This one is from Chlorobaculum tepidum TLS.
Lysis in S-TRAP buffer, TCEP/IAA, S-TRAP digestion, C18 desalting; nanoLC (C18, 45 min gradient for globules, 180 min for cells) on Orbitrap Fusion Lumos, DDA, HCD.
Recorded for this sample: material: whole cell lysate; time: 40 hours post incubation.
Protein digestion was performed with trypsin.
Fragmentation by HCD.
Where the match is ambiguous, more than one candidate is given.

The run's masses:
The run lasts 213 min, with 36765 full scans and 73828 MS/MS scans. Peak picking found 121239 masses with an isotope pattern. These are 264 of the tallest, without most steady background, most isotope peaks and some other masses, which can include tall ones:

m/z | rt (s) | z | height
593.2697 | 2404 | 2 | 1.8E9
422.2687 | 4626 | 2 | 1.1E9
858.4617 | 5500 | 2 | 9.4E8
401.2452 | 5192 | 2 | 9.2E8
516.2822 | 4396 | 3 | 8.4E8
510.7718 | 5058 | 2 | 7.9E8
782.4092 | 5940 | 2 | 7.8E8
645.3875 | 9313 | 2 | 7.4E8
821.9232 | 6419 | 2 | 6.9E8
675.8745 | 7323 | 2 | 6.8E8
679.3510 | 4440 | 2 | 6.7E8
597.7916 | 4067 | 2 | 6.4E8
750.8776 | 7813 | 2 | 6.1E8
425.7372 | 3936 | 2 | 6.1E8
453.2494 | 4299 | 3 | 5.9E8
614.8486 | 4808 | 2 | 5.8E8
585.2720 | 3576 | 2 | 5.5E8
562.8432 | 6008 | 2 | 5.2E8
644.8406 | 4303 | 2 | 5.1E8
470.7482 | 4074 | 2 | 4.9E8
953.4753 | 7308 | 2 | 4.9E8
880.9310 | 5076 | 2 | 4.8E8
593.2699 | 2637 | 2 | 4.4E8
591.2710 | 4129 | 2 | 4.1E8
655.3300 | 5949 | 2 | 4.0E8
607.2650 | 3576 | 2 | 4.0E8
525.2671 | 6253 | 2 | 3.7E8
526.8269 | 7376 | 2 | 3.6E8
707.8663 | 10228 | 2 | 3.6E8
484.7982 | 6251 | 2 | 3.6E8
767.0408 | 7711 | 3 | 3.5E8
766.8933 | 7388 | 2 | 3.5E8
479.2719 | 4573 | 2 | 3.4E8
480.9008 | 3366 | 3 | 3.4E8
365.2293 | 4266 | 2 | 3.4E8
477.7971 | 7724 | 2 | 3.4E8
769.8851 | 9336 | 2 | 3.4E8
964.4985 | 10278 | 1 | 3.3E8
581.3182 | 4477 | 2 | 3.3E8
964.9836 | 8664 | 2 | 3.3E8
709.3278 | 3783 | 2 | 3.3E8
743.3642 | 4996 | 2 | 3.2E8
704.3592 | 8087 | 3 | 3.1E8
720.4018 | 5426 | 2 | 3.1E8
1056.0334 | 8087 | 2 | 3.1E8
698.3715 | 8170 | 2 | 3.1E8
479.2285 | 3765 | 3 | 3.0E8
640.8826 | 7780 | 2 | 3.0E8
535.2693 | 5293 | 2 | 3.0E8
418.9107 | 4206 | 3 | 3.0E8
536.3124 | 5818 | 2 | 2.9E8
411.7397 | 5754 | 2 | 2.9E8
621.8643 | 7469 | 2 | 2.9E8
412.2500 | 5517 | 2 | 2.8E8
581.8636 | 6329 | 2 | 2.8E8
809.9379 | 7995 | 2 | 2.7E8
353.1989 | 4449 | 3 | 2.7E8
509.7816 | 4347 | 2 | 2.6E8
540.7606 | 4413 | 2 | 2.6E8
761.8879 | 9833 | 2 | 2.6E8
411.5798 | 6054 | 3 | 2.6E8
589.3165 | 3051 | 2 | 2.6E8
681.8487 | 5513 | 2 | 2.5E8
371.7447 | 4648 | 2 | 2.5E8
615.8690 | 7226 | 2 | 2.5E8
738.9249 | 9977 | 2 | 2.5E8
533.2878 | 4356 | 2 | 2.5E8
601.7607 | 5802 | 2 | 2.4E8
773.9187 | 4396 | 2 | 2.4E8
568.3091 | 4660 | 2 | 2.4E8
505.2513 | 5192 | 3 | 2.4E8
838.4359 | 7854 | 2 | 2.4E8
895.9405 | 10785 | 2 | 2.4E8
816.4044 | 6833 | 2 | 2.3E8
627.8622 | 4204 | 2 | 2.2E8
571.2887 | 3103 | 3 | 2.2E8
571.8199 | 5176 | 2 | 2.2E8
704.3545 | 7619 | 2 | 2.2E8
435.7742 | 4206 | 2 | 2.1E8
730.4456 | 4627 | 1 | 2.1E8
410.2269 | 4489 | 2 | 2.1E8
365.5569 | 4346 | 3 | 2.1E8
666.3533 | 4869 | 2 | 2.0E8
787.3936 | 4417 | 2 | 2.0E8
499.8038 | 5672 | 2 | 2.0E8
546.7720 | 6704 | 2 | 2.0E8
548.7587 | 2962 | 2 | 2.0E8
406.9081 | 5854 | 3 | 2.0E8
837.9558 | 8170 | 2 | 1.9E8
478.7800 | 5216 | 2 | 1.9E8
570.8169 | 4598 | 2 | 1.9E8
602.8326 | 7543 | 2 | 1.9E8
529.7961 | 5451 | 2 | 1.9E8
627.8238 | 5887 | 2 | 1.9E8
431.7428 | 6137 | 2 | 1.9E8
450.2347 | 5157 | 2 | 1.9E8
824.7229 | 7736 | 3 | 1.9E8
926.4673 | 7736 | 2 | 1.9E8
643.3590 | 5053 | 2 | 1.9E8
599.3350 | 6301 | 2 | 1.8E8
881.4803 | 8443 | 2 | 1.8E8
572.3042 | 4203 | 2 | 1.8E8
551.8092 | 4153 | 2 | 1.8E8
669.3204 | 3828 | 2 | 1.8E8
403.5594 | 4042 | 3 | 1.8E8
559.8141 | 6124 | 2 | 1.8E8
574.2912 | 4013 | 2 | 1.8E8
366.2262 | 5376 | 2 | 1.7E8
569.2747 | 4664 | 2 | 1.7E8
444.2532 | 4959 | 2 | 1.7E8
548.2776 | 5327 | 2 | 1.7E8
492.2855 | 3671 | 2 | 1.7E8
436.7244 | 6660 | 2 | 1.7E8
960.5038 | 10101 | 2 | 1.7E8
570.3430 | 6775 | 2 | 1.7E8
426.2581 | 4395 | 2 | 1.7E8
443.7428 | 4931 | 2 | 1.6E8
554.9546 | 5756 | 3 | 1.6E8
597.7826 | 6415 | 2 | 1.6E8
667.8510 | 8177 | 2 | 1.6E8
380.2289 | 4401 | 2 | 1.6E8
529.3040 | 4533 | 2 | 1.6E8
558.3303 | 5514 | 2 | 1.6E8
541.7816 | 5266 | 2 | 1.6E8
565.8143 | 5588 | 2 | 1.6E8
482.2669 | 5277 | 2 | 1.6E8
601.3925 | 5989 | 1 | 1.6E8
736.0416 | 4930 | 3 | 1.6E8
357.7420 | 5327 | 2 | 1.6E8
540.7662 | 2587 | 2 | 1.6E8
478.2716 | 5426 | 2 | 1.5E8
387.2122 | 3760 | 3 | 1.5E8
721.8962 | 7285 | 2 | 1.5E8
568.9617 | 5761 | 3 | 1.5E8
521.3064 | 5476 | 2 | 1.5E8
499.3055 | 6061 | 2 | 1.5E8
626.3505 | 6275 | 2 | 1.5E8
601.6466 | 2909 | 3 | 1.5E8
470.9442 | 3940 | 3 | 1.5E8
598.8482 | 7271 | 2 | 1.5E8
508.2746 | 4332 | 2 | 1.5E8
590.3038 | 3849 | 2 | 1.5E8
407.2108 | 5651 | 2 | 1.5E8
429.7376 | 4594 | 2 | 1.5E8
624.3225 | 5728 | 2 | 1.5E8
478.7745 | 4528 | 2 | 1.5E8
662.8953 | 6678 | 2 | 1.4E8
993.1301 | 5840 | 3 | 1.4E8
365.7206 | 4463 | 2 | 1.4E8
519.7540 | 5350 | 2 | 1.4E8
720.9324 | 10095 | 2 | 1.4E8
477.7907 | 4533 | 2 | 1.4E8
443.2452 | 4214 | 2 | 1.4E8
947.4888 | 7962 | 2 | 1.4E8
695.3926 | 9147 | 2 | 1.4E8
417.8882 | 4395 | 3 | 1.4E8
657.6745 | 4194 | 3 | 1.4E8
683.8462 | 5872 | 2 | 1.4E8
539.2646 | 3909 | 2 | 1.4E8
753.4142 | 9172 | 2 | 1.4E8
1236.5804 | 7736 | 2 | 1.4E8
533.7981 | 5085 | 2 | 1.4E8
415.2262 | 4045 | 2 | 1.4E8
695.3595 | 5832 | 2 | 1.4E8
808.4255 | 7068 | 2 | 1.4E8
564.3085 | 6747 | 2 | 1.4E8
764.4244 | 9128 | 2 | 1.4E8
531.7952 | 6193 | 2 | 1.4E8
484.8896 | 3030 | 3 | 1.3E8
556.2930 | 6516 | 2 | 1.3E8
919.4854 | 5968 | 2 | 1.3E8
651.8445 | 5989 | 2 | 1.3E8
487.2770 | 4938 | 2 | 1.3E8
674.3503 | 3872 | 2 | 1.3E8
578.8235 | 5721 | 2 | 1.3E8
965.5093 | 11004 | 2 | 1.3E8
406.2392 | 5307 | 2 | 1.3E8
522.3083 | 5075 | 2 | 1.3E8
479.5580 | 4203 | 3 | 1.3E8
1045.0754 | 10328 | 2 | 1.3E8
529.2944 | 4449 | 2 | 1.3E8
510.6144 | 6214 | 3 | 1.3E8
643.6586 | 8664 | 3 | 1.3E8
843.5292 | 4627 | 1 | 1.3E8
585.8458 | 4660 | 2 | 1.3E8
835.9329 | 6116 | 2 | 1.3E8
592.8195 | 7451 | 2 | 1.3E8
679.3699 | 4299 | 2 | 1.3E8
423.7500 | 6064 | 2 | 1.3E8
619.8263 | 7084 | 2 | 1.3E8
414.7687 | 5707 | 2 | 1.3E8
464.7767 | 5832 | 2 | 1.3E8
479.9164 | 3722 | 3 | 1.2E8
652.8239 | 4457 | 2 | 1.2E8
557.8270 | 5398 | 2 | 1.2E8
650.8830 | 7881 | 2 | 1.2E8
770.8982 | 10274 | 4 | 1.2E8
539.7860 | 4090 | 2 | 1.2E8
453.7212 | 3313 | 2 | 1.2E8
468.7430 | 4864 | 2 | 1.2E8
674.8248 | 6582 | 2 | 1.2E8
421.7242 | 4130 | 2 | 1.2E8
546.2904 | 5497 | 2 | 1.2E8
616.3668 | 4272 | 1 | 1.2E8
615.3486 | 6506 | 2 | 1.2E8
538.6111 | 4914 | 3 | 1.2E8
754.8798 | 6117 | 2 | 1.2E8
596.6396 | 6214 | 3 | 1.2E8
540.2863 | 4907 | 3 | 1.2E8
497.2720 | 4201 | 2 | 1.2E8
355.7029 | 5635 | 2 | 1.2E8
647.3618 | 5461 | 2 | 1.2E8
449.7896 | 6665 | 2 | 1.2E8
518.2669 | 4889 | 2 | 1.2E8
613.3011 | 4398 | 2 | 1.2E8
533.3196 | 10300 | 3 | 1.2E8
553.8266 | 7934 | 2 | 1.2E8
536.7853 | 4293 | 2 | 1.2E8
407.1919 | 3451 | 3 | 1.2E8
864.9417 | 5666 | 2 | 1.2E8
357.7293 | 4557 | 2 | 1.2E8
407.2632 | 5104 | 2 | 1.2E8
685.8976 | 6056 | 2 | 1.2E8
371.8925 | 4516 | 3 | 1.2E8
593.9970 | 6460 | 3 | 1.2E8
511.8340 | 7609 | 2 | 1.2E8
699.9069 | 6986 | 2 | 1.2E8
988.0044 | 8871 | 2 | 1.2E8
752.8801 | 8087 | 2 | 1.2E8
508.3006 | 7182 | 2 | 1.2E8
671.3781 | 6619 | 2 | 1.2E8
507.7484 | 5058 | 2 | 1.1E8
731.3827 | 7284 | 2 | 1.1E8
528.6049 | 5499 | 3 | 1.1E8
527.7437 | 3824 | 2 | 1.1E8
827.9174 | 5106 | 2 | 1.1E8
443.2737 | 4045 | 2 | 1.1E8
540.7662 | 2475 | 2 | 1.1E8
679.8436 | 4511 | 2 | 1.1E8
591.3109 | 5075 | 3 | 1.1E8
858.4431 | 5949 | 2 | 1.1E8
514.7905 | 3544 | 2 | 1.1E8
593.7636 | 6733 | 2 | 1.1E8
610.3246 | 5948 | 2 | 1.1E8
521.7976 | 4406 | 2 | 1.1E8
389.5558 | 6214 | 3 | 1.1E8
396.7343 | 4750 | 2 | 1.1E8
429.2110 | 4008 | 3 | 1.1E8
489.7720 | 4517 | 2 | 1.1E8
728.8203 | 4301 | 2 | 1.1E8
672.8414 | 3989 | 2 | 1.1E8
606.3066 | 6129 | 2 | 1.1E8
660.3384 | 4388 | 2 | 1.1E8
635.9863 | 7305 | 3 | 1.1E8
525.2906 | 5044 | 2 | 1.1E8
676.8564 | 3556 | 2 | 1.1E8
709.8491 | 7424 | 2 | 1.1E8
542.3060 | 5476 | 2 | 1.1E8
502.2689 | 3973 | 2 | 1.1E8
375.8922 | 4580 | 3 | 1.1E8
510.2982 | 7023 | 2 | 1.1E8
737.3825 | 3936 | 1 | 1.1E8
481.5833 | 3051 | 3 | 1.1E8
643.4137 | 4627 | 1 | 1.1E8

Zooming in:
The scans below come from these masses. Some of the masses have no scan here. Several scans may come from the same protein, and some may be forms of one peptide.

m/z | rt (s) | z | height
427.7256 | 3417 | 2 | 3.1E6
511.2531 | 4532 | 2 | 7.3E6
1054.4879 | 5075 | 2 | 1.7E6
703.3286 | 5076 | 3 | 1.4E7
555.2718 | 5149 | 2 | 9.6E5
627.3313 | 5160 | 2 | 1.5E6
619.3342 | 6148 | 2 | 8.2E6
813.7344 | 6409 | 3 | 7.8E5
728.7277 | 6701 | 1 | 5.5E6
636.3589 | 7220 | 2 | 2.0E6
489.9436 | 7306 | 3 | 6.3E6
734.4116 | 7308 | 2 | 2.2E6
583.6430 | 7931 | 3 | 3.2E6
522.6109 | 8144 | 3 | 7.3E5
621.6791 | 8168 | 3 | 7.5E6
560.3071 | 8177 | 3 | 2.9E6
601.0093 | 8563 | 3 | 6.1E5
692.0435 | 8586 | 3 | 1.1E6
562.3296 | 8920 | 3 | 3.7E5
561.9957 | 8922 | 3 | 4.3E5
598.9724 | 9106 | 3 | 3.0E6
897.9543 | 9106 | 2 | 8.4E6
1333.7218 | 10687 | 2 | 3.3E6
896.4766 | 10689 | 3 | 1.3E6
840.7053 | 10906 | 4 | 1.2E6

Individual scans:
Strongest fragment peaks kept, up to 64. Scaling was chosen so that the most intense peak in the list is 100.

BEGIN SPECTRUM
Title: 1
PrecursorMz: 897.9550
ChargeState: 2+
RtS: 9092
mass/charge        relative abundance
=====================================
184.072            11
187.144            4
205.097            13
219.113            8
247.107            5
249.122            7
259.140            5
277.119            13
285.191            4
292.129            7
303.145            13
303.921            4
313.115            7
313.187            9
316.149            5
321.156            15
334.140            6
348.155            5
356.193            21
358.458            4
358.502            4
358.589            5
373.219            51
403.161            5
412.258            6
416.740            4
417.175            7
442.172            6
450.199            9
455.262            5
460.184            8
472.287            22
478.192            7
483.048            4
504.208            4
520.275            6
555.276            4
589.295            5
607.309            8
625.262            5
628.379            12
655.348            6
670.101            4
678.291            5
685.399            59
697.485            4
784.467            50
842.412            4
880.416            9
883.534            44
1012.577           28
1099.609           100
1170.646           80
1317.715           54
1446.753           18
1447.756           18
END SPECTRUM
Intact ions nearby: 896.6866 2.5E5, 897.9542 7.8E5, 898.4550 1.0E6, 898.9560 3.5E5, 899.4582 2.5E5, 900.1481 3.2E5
Best candidate: GSGFEFASEVVGGVVPTR, probability 99%
Fragment annotation: b3-H2O = 184.072, GF internal = 205.097, FA internal = 219.113, FE-CO internal = 249.122, y2-NH3 = 259.140, FE internal = 277.119, SGF internal = 292.129, VVGG internal = 313.187, SEV internal = 316.149, GFE internal = 334.140, EFA internal = 348.155, y3-NH3 = 356.193, y3 = 373.219, a5 = 450.199, y4-NH3 = 455.262, b5-H2O = 460.184, y4 = 472.287, b5 = 478.192, b6 = 625.262, y6 = 628.379, b7-H2O = 678.291, y7 = 685.399, y8 = 784.467, y9 = 883.534, y10 = 1012.577, y11 = 1099.609, y12 = 1170.646, y13 = 1317.715, y14 = 1446.753, y14+i = 1447.756

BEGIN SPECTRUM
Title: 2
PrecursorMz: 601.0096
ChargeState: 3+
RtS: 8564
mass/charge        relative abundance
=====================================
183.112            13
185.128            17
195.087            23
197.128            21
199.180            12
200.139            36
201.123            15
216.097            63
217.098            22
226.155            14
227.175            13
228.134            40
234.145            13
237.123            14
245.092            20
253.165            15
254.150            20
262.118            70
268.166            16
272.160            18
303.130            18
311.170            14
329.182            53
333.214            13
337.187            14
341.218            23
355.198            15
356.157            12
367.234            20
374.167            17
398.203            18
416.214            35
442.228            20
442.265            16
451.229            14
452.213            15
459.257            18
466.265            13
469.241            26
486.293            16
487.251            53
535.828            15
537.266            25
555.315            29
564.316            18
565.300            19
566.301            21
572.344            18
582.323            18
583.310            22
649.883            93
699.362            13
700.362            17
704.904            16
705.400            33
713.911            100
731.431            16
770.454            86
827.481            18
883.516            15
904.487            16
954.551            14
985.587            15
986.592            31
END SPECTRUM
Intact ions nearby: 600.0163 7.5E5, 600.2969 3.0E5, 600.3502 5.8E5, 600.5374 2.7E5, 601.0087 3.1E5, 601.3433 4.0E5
Best candidate: FNIQVEVAPVRIPYR, probability 90%
Fragment annotation: b2-NH3 = 245.092, b2 = 262.118, VAP internal = 268.166, IQV internal = 341.218, VAPV internal = 367.234, y7-NH3^2 = 442.265, y8^2 = 486.293, y9^2 = 535.828, y11^2 = 649.883, y12-H2O^2 = 704.904, y12-NH3^2 = 705.400, y12^2 = 713.911, y13^2 = 770.454, y14^2 = 827.481, y7-NH3 = 883.516, y8-NH3 = 954.551

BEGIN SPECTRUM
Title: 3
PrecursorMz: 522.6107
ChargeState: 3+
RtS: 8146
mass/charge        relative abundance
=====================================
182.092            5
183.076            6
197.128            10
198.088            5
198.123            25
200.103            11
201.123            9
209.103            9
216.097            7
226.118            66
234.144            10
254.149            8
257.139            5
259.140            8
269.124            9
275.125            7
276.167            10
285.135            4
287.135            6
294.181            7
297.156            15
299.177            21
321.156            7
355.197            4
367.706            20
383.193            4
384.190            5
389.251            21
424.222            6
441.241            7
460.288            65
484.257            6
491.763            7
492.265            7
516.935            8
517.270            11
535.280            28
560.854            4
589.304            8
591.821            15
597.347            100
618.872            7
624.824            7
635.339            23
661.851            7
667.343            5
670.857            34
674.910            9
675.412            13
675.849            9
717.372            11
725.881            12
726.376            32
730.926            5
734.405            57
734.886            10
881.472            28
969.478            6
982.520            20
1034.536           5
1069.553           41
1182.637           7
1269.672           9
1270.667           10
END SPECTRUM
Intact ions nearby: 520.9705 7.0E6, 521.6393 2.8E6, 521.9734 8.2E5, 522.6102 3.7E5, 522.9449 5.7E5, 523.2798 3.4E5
Best candidate: PQASLSTFHHALTR, probability 99%
Fragment annotation: a2 = 198.123, QA internal = 200.103, SL internal = 201.123, HA internal = 209.103, b2 = 226.118, FH-CO internal = 257.139, y2-NH3 = 259.140, QAS-H2O internal = 269.124, HH internal = 275.125, y2 = 276.167, FH internal = 285.135, QAS internal = 287.135, b3 = 297.156, y5^2 = 299.177, y6^2 = 367.706, b4 = 384.190, y3 = 389.251, y7^2 = 441.241, y4 = 460.288, y8^2 = 491.763, y8^2+i = 492.265, precursor-NH3^3 = 516.935, precursor-NH3^3+i = 517.270, y9^2 = 535.280, y10^2 = 591.821, y5 = 597.347, y11^2 = 635.339, y12-H2O^2 = 661.851, b7-H2O = 667.343, y12^2 = 670.857, y6-NH3 = 717.372, y13-H2O^2 = 725.881, y13-NH3^2 = 726.376, y6 = 734.405, y13^2 = 734.886, y7 = 881.472, b9 = 969.478, y8 = 982.520, y9 = 1069.553, y10 = 1182.637, y11 = 1269.672, y11+i = 1270.667

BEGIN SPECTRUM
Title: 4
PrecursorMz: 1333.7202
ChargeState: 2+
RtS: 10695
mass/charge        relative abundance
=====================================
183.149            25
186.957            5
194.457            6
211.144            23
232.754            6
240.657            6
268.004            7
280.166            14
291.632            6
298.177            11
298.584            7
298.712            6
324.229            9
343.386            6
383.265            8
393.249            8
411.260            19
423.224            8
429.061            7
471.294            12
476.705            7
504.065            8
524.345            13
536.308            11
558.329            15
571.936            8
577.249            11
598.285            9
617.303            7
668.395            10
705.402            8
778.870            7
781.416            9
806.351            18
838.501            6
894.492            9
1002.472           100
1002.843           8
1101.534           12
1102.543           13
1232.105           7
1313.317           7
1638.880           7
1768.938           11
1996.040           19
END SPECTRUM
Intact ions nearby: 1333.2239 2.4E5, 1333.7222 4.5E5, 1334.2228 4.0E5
Best candidate: ISPIIFPEPVLSSAIVPVTQGDEEK at M+1, probability 85%; alternatively something unlisted, probability 15%
Fragment annotation: b3-H2O = 280.166, b3 = 298.177, PII internal = 324.229, a4 = 383.265, b4-H2O = 393.249, b4 = 411.260, PEPV internal = 423.224, PIIF internal = 471.294, b5 = 524.345, PEPVL internal = 536.308, y5 = 577.249, PVTQGD internal = 598.285, y7 = 806.351, y9 = 1002.472, y10 = 1101.534, y10+i = 1102.543, y17 = 1768.938

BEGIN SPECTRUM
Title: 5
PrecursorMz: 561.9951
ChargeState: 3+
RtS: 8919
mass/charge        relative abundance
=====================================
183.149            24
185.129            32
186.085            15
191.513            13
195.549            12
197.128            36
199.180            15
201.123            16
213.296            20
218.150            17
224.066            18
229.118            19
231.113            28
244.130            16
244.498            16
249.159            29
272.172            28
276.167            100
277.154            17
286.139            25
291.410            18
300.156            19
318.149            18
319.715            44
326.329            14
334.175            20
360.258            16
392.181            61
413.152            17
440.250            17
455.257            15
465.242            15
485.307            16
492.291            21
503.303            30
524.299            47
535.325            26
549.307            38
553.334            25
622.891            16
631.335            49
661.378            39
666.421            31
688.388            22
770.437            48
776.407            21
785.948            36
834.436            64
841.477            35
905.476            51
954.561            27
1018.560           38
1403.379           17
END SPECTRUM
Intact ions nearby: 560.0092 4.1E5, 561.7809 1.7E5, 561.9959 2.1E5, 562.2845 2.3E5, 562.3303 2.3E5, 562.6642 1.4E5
Best candidate: IPVDKLLAGDIGM(ox)VVK, probability 90%
Fragment annotation: a2 = 183.149, GDI internal = 286.139, IGM(ox) internal = 318.149, PVDK internal = 440.250, y5-CH4SO = 485.307, y15^3 = 524.299, b5-H2O = 535.325, y5 = 549.307, b5 = 553.334, b6 = 666.421, y8-CH4SO = 770.437, y15^2 = 785.948, y8 = 834.436, y9-CH4SO = 841.477, y9 = 905.476, y10-CH4SO = 954.561, y10 = 1018.560

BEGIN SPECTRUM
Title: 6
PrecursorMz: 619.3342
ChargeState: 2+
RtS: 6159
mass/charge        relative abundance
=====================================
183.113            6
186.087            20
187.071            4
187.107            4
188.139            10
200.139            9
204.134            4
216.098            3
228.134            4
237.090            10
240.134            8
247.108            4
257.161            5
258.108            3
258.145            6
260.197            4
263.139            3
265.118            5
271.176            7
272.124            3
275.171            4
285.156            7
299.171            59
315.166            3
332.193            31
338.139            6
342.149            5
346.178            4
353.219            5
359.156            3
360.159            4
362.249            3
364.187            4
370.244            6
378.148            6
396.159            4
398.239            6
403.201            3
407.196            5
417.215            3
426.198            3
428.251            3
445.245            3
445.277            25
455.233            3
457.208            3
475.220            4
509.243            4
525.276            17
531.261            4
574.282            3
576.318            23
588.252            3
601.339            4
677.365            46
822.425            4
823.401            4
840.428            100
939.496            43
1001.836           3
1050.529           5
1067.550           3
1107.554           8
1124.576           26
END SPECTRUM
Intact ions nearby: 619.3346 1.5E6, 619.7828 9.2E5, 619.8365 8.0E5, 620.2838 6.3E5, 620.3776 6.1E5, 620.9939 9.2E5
Best candidate: LGQVYTMLGQK, probability 99%
Fragment annotation: GQ internal = 186.087, QV-CO internal = 200.139, QV internal = 228.134, YT-H2O internal = 247.108, y2-H2O = 257.161, y2-NH3 = 258.145, VY internal = 263.139, YT internal = 265.118, a3 = 271.176, y2 = 275.171, GQV internal = 285.156, b3 = 299.171, y3-NH3 = 315.166, y3 = 332.193, TML internal = 346.178, VYT internal = 364.187, a4 = 370.244, YTM-H2O internal = 378.148, YTM internal = 396.159, b4 = 398.239, TMLG internal = 403.201, y4-NH3 = 428.251, y4 = 445.277, YTML internal = 509.243, y9-H2O^2 = 525.276, y5 = 576.318, y6 = 677.365, y7-H2O = 822.425, y7-NH3 = 823.401, y7 = 840.428, y8 = 939.496, y9-NH3 = 1050.529, y9 = 1067.550, y10-NH3 = 1107.554, y10 = 1124.576

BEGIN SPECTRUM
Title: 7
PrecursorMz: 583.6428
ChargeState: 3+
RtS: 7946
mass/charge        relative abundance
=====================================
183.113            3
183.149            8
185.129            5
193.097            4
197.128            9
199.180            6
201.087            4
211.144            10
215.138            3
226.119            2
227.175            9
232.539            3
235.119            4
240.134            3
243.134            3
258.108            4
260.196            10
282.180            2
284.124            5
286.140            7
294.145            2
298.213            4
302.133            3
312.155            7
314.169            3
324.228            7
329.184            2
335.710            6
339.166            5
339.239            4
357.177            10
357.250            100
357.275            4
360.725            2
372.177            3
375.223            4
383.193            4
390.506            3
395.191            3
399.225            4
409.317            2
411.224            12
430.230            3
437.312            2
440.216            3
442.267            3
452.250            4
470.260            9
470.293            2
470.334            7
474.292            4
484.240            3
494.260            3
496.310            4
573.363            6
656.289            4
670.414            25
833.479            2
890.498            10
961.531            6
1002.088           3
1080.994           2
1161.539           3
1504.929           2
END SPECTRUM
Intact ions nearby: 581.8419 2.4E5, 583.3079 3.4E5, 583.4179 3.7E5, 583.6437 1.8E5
Best candidate: ESIAEGSLAGYPVVDLK at M+1, probability 99%
Fragment annotation: AEG internal = 258.108, y2 = 260.196, b3-H2O = 312.155, IAE internal = 314.169, GSLA internal = 329.184, y6^2 = 335.710, y3 = 375.223, b4-H2O = 383.193, PVVD internal = 411.224, y4 = 474.292, y5 = 573.363, b7-H2O = 656.289, y6 = 670.414, y7 = 833.479, y8 = 890.498, y9 = 961.531

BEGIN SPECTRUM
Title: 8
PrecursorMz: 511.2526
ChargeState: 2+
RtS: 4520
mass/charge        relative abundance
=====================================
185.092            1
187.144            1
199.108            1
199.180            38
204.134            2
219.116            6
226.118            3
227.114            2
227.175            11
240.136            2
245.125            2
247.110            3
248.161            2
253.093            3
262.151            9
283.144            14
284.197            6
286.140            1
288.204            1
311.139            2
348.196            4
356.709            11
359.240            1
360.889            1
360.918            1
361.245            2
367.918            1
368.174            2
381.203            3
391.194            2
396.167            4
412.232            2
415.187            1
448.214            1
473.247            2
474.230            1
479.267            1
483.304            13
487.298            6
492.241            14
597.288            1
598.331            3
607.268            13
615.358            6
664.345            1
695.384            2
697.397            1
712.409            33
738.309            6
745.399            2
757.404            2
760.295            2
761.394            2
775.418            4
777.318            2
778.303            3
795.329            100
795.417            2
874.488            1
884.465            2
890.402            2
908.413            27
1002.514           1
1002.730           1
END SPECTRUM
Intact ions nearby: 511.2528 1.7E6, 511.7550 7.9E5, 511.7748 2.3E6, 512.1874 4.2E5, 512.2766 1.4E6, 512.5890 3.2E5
Best candidate: ILGMDTESR, probability 99%
Fragment annotation: a2 = 199.180, b2 = 227.175, y2-NH3 = 245.125, y2 = 262.151, b3 = 284.197, y3 = 391.194, y4-H2O = 474.230, y4 = 492.241, y5 = 607.268, y6 = 738.309, y7-H2O = 777.318, y7-NH3 = 778.303, y7 = 795.329, y8-H2O = 890.402, y8 = 908.413
Another precursor seems to contribute: YFPQQAIR/2 at m/z 511.78, with y2 = 288.204, b2 = 311.139, y3 = 359.240, y4 = 487.298, y5 = 615.358, y6 = 712.409

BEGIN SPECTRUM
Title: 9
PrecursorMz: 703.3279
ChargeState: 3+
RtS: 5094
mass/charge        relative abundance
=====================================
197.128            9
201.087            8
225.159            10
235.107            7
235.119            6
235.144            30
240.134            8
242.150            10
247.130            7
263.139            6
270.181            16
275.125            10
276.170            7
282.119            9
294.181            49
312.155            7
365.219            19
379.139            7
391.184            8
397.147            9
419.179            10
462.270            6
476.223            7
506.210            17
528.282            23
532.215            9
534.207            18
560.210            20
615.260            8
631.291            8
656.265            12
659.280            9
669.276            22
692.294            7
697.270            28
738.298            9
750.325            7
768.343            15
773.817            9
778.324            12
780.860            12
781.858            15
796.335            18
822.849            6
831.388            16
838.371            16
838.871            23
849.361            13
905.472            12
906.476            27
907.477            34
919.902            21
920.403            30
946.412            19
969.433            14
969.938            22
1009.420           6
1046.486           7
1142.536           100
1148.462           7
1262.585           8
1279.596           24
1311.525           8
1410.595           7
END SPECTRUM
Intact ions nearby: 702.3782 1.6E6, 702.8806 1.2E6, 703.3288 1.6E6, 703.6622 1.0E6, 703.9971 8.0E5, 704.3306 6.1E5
Best candidate: AVVYDGSHHPVDSSEYAFK, probability 99%
Fragment annotation: b3 = 270.181, y2-H2O = 276.170, GSH internal = 282.119, y2 = 294.181, PVD internal = 312.155, y3 = 365.219, DGSH internal = 397.147, GSHH internal = 419.179, y4 = 528.282, PVDSSE internal = 615.260, y11-H2O^2 = 631.291, y14^2 = 780.860, y7 = 831.388, y15^2 = 838.371, y15^2+i = 838.871, y16^2 = 919.902, y16^2+i = 920.403, y8 = 946.412, y17^2 = 969.433, y17^2+i = 969.938, y10 = 1142.536, y11 = 1279.596

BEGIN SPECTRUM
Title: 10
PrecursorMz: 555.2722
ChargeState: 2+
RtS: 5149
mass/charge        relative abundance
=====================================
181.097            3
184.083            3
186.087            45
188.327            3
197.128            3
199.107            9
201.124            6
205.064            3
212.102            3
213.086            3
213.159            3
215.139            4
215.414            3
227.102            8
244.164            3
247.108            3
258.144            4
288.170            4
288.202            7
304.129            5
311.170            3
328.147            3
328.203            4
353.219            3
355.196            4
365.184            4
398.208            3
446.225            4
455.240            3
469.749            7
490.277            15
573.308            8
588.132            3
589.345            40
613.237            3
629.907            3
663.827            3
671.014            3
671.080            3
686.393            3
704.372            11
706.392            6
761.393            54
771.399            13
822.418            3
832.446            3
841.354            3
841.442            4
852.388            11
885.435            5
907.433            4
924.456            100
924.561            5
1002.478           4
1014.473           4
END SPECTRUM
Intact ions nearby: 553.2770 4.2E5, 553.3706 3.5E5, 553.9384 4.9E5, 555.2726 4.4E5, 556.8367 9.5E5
Best candidate: GQYGDVW(ox)IR, probability 90%
Fragment annotation: b2 = 186.087, y2 = 288.202, y3 = 490.277, y4 = 589.345, y5 = 704.372, y6 = 761.393, y7-NH3 = 907.433, y7 = 924.456

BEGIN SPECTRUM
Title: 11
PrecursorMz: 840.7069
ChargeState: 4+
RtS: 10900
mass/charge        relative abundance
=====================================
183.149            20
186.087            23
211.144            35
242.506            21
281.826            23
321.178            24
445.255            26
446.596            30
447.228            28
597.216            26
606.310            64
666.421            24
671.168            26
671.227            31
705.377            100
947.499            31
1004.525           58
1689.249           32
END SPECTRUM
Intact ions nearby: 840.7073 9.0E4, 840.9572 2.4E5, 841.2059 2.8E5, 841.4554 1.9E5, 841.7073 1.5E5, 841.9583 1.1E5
Best candidate: AKPLILEPIYSLTVQTPDQFTGEIVGDISSK, probability 60%; alternatively something unlisted, probability 40%
Fragment annotation: PL-CO internal = 183.149, PL internal = 211.144, y3 = 321.178, y6 = 606.310, y7 = 705.377, y9 = 947.499, y10 = 1004.525

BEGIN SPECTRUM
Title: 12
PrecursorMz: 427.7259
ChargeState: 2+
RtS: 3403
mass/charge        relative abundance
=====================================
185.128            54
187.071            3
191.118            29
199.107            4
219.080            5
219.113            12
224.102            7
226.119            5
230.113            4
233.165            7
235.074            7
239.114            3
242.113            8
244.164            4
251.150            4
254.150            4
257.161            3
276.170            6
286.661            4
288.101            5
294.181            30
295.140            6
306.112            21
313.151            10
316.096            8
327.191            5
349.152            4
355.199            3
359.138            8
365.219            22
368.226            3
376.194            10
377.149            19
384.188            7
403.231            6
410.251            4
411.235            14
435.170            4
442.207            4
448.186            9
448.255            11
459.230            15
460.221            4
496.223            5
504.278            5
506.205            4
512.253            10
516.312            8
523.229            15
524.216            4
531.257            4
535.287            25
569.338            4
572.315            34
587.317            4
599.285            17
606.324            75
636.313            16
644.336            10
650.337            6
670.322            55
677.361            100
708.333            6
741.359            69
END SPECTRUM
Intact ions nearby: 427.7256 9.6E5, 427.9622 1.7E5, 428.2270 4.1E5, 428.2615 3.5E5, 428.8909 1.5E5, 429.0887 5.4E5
Best candidate: IAASM(ox)AFK, probability 99%
Fragment annotation: b2 = 185.128, AAS internal = 230.113, y2-H2O = 276.170, ASM(ox)-H2O internal = 288.101, y2 = 294.181, ASM(ox) internal = 306.112, y3 = 365.219, AASM(ox) internal = 377.149, y4-CH4SO = 448.255, y4 = 512.253, y5-CH4SO = 535.287, y5 = 599.285, y6-CH4SO = 606.324, b7-CH4SO = 644.336, y6 = 670.322, y7-CH4SO = 677.361, b7 = 708.333, y7 = 741.359

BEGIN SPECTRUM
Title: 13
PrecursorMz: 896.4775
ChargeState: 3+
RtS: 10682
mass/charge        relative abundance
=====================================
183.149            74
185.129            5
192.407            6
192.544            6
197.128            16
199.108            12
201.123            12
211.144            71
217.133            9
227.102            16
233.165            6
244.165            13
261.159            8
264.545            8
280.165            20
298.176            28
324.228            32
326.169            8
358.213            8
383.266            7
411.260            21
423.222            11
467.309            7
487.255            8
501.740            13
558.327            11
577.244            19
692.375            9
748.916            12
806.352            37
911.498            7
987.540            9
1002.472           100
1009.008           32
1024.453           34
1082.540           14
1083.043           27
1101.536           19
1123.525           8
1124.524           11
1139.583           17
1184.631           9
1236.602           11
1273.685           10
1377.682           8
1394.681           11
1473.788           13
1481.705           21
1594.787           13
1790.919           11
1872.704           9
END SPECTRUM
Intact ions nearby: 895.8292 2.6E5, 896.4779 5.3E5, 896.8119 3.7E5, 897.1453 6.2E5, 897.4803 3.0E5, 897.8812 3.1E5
Best candidate: unassigned

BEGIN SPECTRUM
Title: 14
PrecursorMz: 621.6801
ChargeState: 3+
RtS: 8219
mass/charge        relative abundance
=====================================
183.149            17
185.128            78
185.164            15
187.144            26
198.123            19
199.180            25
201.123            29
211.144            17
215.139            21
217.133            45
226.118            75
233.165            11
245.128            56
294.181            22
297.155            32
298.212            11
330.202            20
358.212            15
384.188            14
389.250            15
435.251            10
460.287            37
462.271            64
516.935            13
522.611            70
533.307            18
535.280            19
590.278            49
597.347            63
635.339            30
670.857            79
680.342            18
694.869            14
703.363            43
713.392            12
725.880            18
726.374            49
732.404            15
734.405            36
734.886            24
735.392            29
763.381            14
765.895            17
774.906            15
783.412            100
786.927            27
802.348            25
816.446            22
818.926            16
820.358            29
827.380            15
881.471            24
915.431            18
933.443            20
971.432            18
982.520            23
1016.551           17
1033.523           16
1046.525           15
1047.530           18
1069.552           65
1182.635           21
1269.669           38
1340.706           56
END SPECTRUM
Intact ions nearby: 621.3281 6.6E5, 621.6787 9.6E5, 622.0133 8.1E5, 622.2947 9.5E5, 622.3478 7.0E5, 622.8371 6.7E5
Against scan 3, this peptide measures about 297.21 Da heavier. Shared peaks include that scan's y8, y9, y9^2, y10, y11, y11^2, y12^2 and y13^2.
Best candidate: ALIPQASLSTFHHALTR, probability 99%
Fragment annotation: IP-CO internal = 183.149, b2 = 185.128, LT-CO internal = 187.144, PQ-CO internal = 198.123, SL internal = 201.123, IP internal = 211.144, LT internal = 215.139, PQ internal = 226.118, PQA internal = 297.155, b3 = 298.212, PQAS internal = 384.188, y3 = 389.250, y4 = 460.287, y14^3 = 522.611, y9^2 = 535.280, y5 = 597.347, y11^2 = 635.339, y12^2 = 670.857, y13-H2O^2 = 725.880, y13-NH3^2 = 726.374, y6 = 734.405, y13^2 = 734.886, y13^2+i = 735.392, y14-NH3^2 = 774.906, y14^2 = 783.412, y7 = 881.471, y8 = 982.520, y9 = 1069.552, y10 = 1182.635, y11 = 1269.669, y12 = 1340.706
Another precursor seems to contribute: ESGNRFEILLIGQEEK/3 at m/z 621.33, with y5 = 590.278, y6 = 703.363, y7 = 816.446, b7 = 820.358, b8 = 933.443, b9 = 1046.525

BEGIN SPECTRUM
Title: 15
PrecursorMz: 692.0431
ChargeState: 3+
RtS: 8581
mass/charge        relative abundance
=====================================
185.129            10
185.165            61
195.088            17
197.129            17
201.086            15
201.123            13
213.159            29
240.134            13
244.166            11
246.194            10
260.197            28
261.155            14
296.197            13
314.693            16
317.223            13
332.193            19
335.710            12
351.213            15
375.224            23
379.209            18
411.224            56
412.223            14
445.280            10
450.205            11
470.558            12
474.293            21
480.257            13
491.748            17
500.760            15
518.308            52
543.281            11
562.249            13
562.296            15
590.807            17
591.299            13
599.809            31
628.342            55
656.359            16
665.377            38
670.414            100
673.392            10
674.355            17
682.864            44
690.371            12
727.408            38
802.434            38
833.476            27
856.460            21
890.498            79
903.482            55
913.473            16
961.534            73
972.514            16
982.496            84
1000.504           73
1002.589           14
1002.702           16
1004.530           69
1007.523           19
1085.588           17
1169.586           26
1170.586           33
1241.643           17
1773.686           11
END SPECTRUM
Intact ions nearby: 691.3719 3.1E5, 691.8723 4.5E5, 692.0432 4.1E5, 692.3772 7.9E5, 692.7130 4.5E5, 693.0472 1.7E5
Best candidate: GLRESIAEGSLAGYPVVDLK, probability 99%
Fragment annotation: y2 = 260.197, PVV internal = 296.197, y6^2 = 335.710, y3 = 375.224, PVVD internal = 411.224, y4 = 474.293, b10-H2O^2 = 491.748, b10^2 = 500.760, y6 = 670.414, y13^2 = 674.355, b7 = 727.408, y7 = 833.476, b8 = 856.460, y8 = 890.498, b9 = 913.473, y9 = 961.534, a10 = 972.514, b10-H2O = 982.496, b10 = 1000.504, b13 = 1241.643
Another precursor seems to contribute: IVYDAFDIIANK/2 at m/z 691.37, with b2 = 213.159, y2 = 261.155, y3 = 332.193, y4 = 445.280, y6 = 673.392, y10 = 1169.586

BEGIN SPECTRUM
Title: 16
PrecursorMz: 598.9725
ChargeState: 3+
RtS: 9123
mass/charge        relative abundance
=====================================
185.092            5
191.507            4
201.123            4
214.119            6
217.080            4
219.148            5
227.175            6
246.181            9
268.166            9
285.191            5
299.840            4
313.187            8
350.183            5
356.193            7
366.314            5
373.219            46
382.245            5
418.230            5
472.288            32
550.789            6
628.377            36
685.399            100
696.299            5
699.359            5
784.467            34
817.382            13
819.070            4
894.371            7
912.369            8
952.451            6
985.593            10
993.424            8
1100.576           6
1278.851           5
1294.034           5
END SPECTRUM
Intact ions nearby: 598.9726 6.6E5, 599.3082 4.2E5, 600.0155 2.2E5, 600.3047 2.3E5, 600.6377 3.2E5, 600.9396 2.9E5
The same neutral mass as scan 1, in a different charge state. Recurring here: that scan's y3, y4, y6, y7 and y8.
Best candidate: GSGFEFASEVVGGVVPTR, probability 90%
Fragment annotation: VGG internal = 214.119, SE internal = 217.080, VVGG internal = 313.187, y3-NH3 = 356.193, y3 = 373.219, y4 = 472.288, y6 = 628.377, y7 = 685.399, b7 = 696.299, y8 = 784.467, b9-H2O = 894.371, b9 = 912.369, b10-H2O = 993.424

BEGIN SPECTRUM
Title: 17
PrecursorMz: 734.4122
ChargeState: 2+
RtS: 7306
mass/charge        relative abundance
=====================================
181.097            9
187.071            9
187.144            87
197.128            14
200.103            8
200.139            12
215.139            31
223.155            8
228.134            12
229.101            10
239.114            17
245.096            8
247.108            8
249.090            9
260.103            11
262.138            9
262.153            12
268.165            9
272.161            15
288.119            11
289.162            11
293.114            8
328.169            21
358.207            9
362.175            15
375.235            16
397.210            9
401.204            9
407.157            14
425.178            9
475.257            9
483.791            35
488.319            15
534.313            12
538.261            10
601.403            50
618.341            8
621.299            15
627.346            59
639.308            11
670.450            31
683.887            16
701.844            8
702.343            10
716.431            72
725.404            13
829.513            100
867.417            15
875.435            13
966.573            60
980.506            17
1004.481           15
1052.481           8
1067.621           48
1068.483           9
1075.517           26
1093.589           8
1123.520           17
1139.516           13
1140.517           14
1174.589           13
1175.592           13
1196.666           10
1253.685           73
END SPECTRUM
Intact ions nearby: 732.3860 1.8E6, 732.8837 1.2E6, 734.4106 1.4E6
Best candidate: TLGETHLDIIISR, probability 99%
Fragment annotation: GE internal = 187.071, a2 = 187.144, b2-H2O = 197.128, b2 = 215.139, TH internal = 239.114, y2 = 262.153, b3 = 272.161, GET internal = 288.119, y3-NH3 = 358.207, y3 = 375.235, b4 = 401.204, GETH internal = 425.178, y8^2 = 483.791, y4 = 488.319, y9^2 = 534.313, y5 = 601.403, y11-H2O^2 = 618.341, b6-H2O = 621.299, y11^2 = 627.346, b6 = 639.308, y12^2 = 683.887, y6 = 716.431, precursor-H2O^2 = 725.404, y7 = 829.513, b8 = 867.417, y8 = 966.573, b9 = 980.506, y9 = 1067.621, b10 = 1093.589, y10 = 1196.666, y11 = 1253.685

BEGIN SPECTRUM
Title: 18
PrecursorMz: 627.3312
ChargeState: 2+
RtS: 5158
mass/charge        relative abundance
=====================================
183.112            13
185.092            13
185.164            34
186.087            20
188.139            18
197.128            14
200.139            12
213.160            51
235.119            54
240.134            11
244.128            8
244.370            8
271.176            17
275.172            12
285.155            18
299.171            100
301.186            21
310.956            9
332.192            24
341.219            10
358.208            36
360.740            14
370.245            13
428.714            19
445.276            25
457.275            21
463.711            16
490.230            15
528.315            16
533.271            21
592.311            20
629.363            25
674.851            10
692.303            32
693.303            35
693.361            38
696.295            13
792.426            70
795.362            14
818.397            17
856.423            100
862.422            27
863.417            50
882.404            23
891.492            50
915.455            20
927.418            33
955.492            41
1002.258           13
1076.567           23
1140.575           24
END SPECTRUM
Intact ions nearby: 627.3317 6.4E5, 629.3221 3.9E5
Against scan 6, the neutral mass is about 15.99 Da heavier. Recurring here: that scan's b3, y2, y3 and y4. Shifted by that mass: that scan's y5 to 592.311, y6 to 693.361, y7 to 856.423, y8 to 955.492, y10 to 1140.575.
Best candidate: LGQVYTM(ox)LGQK, probability 99%
Fragment annotation: a3 = 271.176, y2 = 275.172, GQV internal = 285.155, b3 = 299.171, y3 = 332.192, y7^2 = 428.714, y4 = 445.276, y5-CH4SO = 528.315, y9-H2O^2 = 533.271, y5 = 592.311, y6-CH4SO = 629.363, y6 = 693.361, y7-CH4SO = 792.426, y7 = 856.423, y8-CH4SO = 891.492, y8 = 955.492, y10-CH4SO = 1076.567, y10 = 1140.575

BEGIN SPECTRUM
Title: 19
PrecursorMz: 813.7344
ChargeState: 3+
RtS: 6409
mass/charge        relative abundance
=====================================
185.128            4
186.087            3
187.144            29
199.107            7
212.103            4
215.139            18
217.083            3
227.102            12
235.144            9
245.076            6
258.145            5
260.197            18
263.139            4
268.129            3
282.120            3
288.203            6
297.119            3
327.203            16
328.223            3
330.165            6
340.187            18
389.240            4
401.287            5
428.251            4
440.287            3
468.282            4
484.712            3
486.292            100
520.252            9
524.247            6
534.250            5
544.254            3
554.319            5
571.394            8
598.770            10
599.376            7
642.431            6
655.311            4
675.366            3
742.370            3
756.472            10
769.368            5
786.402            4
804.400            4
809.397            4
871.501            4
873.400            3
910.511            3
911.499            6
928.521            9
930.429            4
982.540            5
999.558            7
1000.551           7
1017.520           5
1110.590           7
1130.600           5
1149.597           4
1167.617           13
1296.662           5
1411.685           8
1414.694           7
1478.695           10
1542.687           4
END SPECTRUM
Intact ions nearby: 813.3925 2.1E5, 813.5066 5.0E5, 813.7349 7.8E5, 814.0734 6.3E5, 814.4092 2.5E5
Best candidate: VYSGHIESGHELIDVQTGQLEK, probability 90%
Fragment annotation: a2 = 235.144, y2-H2O = 258.145, b2 = 263.139, y3 = 389.240, b10^2 = 534.250, b5 = 544.254, b11^2 = 598.770, b12^2 = 655.311, y6 = 675.366, b14^2 = 769.368, y7-NH3 = 786.402, b8 = 873.400, b9 = 930.429, y9 = 1017.520, y10 = 1130.600

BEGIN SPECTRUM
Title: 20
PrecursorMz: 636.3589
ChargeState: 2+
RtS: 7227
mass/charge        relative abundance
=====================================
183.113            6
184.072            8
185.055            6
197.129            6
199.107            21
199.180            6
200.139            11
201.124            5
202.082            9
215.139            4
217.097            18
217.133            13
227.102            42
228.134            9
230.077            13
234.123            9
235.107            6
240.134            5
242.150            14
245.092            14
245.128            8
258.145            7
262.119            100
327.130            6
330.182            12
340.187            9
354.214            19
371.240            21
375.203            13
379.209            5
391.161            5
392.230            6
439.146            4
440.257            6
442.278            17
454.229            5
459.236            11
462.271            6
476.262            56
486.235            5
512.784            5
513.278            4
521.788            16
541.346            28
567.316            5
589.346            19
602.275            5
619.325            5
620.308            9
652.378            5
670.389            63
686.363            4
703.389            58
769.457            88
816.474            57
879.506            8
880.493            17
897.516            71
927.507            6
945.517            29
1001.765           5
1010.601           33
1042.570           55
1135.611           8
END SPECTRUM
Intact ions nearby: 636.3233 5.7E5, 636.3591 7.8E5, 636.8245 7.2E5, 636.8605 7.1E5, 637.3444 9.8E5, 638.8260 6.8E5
Best candidate: FNIQVEVAPVR, probability 99%
Fragment annotation: PV internal = 197.129, NI-CO internal = 200.139, NI internal = 228.134, a2 = 234.123, IQ internal = 242.150, b2-NH3 = 245.092, b2 = 262.119, y3-NH3 = 354.214, y3 = 371.240, b3 = 375.203, y8-H2O^2 = 440.257, y4 = 442.278, b4-NH3 = 486.235, y5 = 541.346, y6-H2O = 652.378, y6 = 670.389, y7 = 769.457, y8-H2O = 879.506, y8-NH3 = 880.493, y8 = 897.516, y9 = 1010.601
Another precursor seems to contribute: NDPEINLPGFR/2 at m/z 636.32, with b2 = 230.077, b3 = 327.130, y3 = 379.209, y4 = 476.262, y5 = 589.346, y6 = 703.389, y7 = 816.474, y8 = 945.517, y9 = 1042.570

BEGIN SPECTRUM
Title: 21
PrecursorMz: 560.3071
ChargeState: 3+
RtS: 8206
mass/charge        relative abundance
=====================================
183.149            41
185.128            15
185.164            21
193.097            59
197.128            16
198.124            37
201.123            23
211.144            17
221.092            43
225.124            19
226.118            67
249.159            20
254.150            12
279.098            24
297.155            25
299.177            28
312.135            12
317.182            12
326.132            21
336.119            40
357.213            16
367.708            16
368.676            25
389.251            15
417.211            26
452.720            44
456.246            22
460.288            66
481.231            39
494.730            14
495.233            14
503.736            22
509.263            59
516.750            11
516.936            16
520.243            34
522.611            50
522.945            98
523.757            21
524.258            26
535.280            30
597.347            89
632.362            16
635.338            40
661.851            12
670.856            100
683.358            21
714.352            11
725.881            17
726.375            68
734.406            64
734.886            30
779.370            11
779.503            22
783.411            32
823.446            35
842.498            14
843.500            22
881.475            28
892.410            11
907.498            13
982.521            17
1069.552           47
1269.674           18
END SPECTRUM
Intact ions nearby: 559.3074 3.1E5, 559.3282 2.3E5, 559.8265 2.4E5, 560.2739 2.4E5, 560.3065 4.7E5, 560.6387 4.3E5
Relative to scan 3, the neutral mass is about 113.09 Da heavier. Recurring here: scan 3's y7, y8, y9, y9^2, y11, y11^2, y12^2 and y13^2.
Best candidate: IPQASLSTFHHALTR, probability 99%
Fragment annotation: a2 = 183.149, b2 = 211.144, PQA internal = 297.155, y5^2 = 299.177, y6^2 = 367.708, y3 = 389.251, y4 = 460.288, y14^3 = 522.611, y9^2 = 535.280, y5 = 597.347, y11^2 = 635.338, y12-H2O^2 = 661.851, y12^2 = 670.856, y13-H2O^2 = 725.881, y13-NH3^2 = 726.375, y6 = 734.406, y13^2 = 734.886, y14^2 = 783.411, y7 = 881.475, y8 = 982.521, y9 = 1069.552, y11 = 1269.674

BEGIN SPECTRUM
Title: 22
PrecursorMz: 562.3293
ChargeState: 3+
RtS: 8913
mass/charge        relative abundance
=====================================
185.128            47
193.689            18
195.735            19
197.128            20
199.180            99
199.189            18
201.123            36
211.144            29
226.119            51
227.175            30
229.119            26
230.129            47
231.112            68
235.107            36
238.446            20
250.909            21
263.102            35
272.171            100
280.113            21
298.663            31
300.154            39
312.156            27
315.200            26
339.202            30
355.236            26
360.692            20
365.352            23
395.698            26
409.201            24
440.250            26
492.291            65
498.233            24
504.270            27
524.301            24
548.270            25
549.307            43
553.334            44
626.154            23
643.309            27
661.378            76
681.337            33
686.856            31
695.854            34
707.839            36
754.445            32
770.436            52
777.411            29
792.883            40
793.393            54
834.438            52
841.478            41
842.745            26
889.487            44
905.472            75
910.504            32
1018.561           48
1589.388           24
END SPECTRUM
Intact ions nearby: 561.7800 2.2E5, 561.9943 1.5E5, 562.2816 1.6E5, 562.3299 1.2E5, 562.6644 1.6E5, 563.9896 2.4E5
Best candidate: IPVDKLLAGDIGM(ox)VVK at M+1, probability 99%
Fragment annotation: b2 = 211.144, y15^3 = 524.301, y5 = 549.307, b5 = 553.334, y8-CH4SO = 770.436, y7 = 777.411, y8 = 834.438, y9-CH4SO = 841.478, y9 = 905.472, y10 = 1018.561

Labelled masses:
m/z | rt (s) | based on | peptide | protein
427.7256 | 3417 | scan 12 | IAASM(ox)AFK | fusA-2
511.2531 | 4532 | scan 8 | ILGMDTESR | fusA-2
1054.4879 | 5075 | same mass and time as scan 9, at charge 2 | AVVYDGSHHPVDSSEYAFK | fusA-2
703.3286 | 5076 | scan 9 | AVVYDGSHHPVDSSEYAFK | fusA-2
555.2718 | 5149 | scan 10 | GQYGDVW(ox)IR | fusA-2
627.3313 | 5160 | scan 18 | LGQVYTM(ox)LGQK | fusA-2
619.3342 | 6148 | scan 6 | LGQVYTMLGQK | fusA-2
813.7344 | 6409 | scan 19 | VYSGHIESGHELIDVQTGQLEK | fusA-2
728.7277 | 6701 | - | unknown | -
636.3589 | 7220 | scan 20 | FNIQVEVAPVR | fusA-2
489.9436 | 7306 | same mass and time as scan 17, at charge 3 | TLGETHLDIIISR | fusA-2
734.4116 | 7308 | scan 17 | TLGETHLDIIISR | fusA-2
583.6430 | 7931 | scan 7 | ESIAEGSLAGYPVVDLK at M+1 | fusA-2
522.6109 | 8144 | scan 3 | PQASLSTFHHALTR | fusA-2
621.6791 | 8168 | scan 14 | ALIPQASLSTFHHALTR | fusA-2
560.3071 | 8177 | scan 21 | IPQASLSTFHHALTR | fusA-2
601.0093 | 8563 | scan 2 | FNIQVEVAPVRIPYR | fusA-2
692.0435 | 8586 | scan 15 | GLRESIAEGSLAGYPVVDLK | fusA-2
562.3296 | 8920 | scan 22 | IPVDKLLAGDIGM(ox)VVK at M+1 | fusA-2
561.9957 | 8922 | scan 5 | IPVDKLLAGDIGM(ox)VVK | fusA-2
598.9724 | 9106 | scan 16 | GSGFEFASEVVGGVVPTR | fusA-2
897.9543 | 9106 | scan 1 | GSGFEFASEVVGGVVPTR | fusA-2
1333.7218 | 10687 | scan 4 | ISPIIFPEPVLSSAIVPVTQGDEEK at M+1 | fusA-2
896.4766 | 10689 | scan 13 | unknown | -
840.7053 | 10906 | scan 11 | AKPLILEPIYSLTVQTPDQFTGEIVGDISSK (uncertain) | fusA-2, if the peptide is right

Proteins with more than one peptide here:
- Scans 1, 2, 3, 4, 5, 6, 7, 8, 9, 10, 12, 14, 15, 16, 17, 18, 19, 20, 21 and 22: 17 peptides of Elongation factor G (fusA-2, Q8KG26). These scans cover residues 328-360, 362-377, 396-420, 450-462, 467-481, 502-510, 517-534, 542-588, 628-636 and 642-658 of its 692 residues. Scan 11 may belong here too.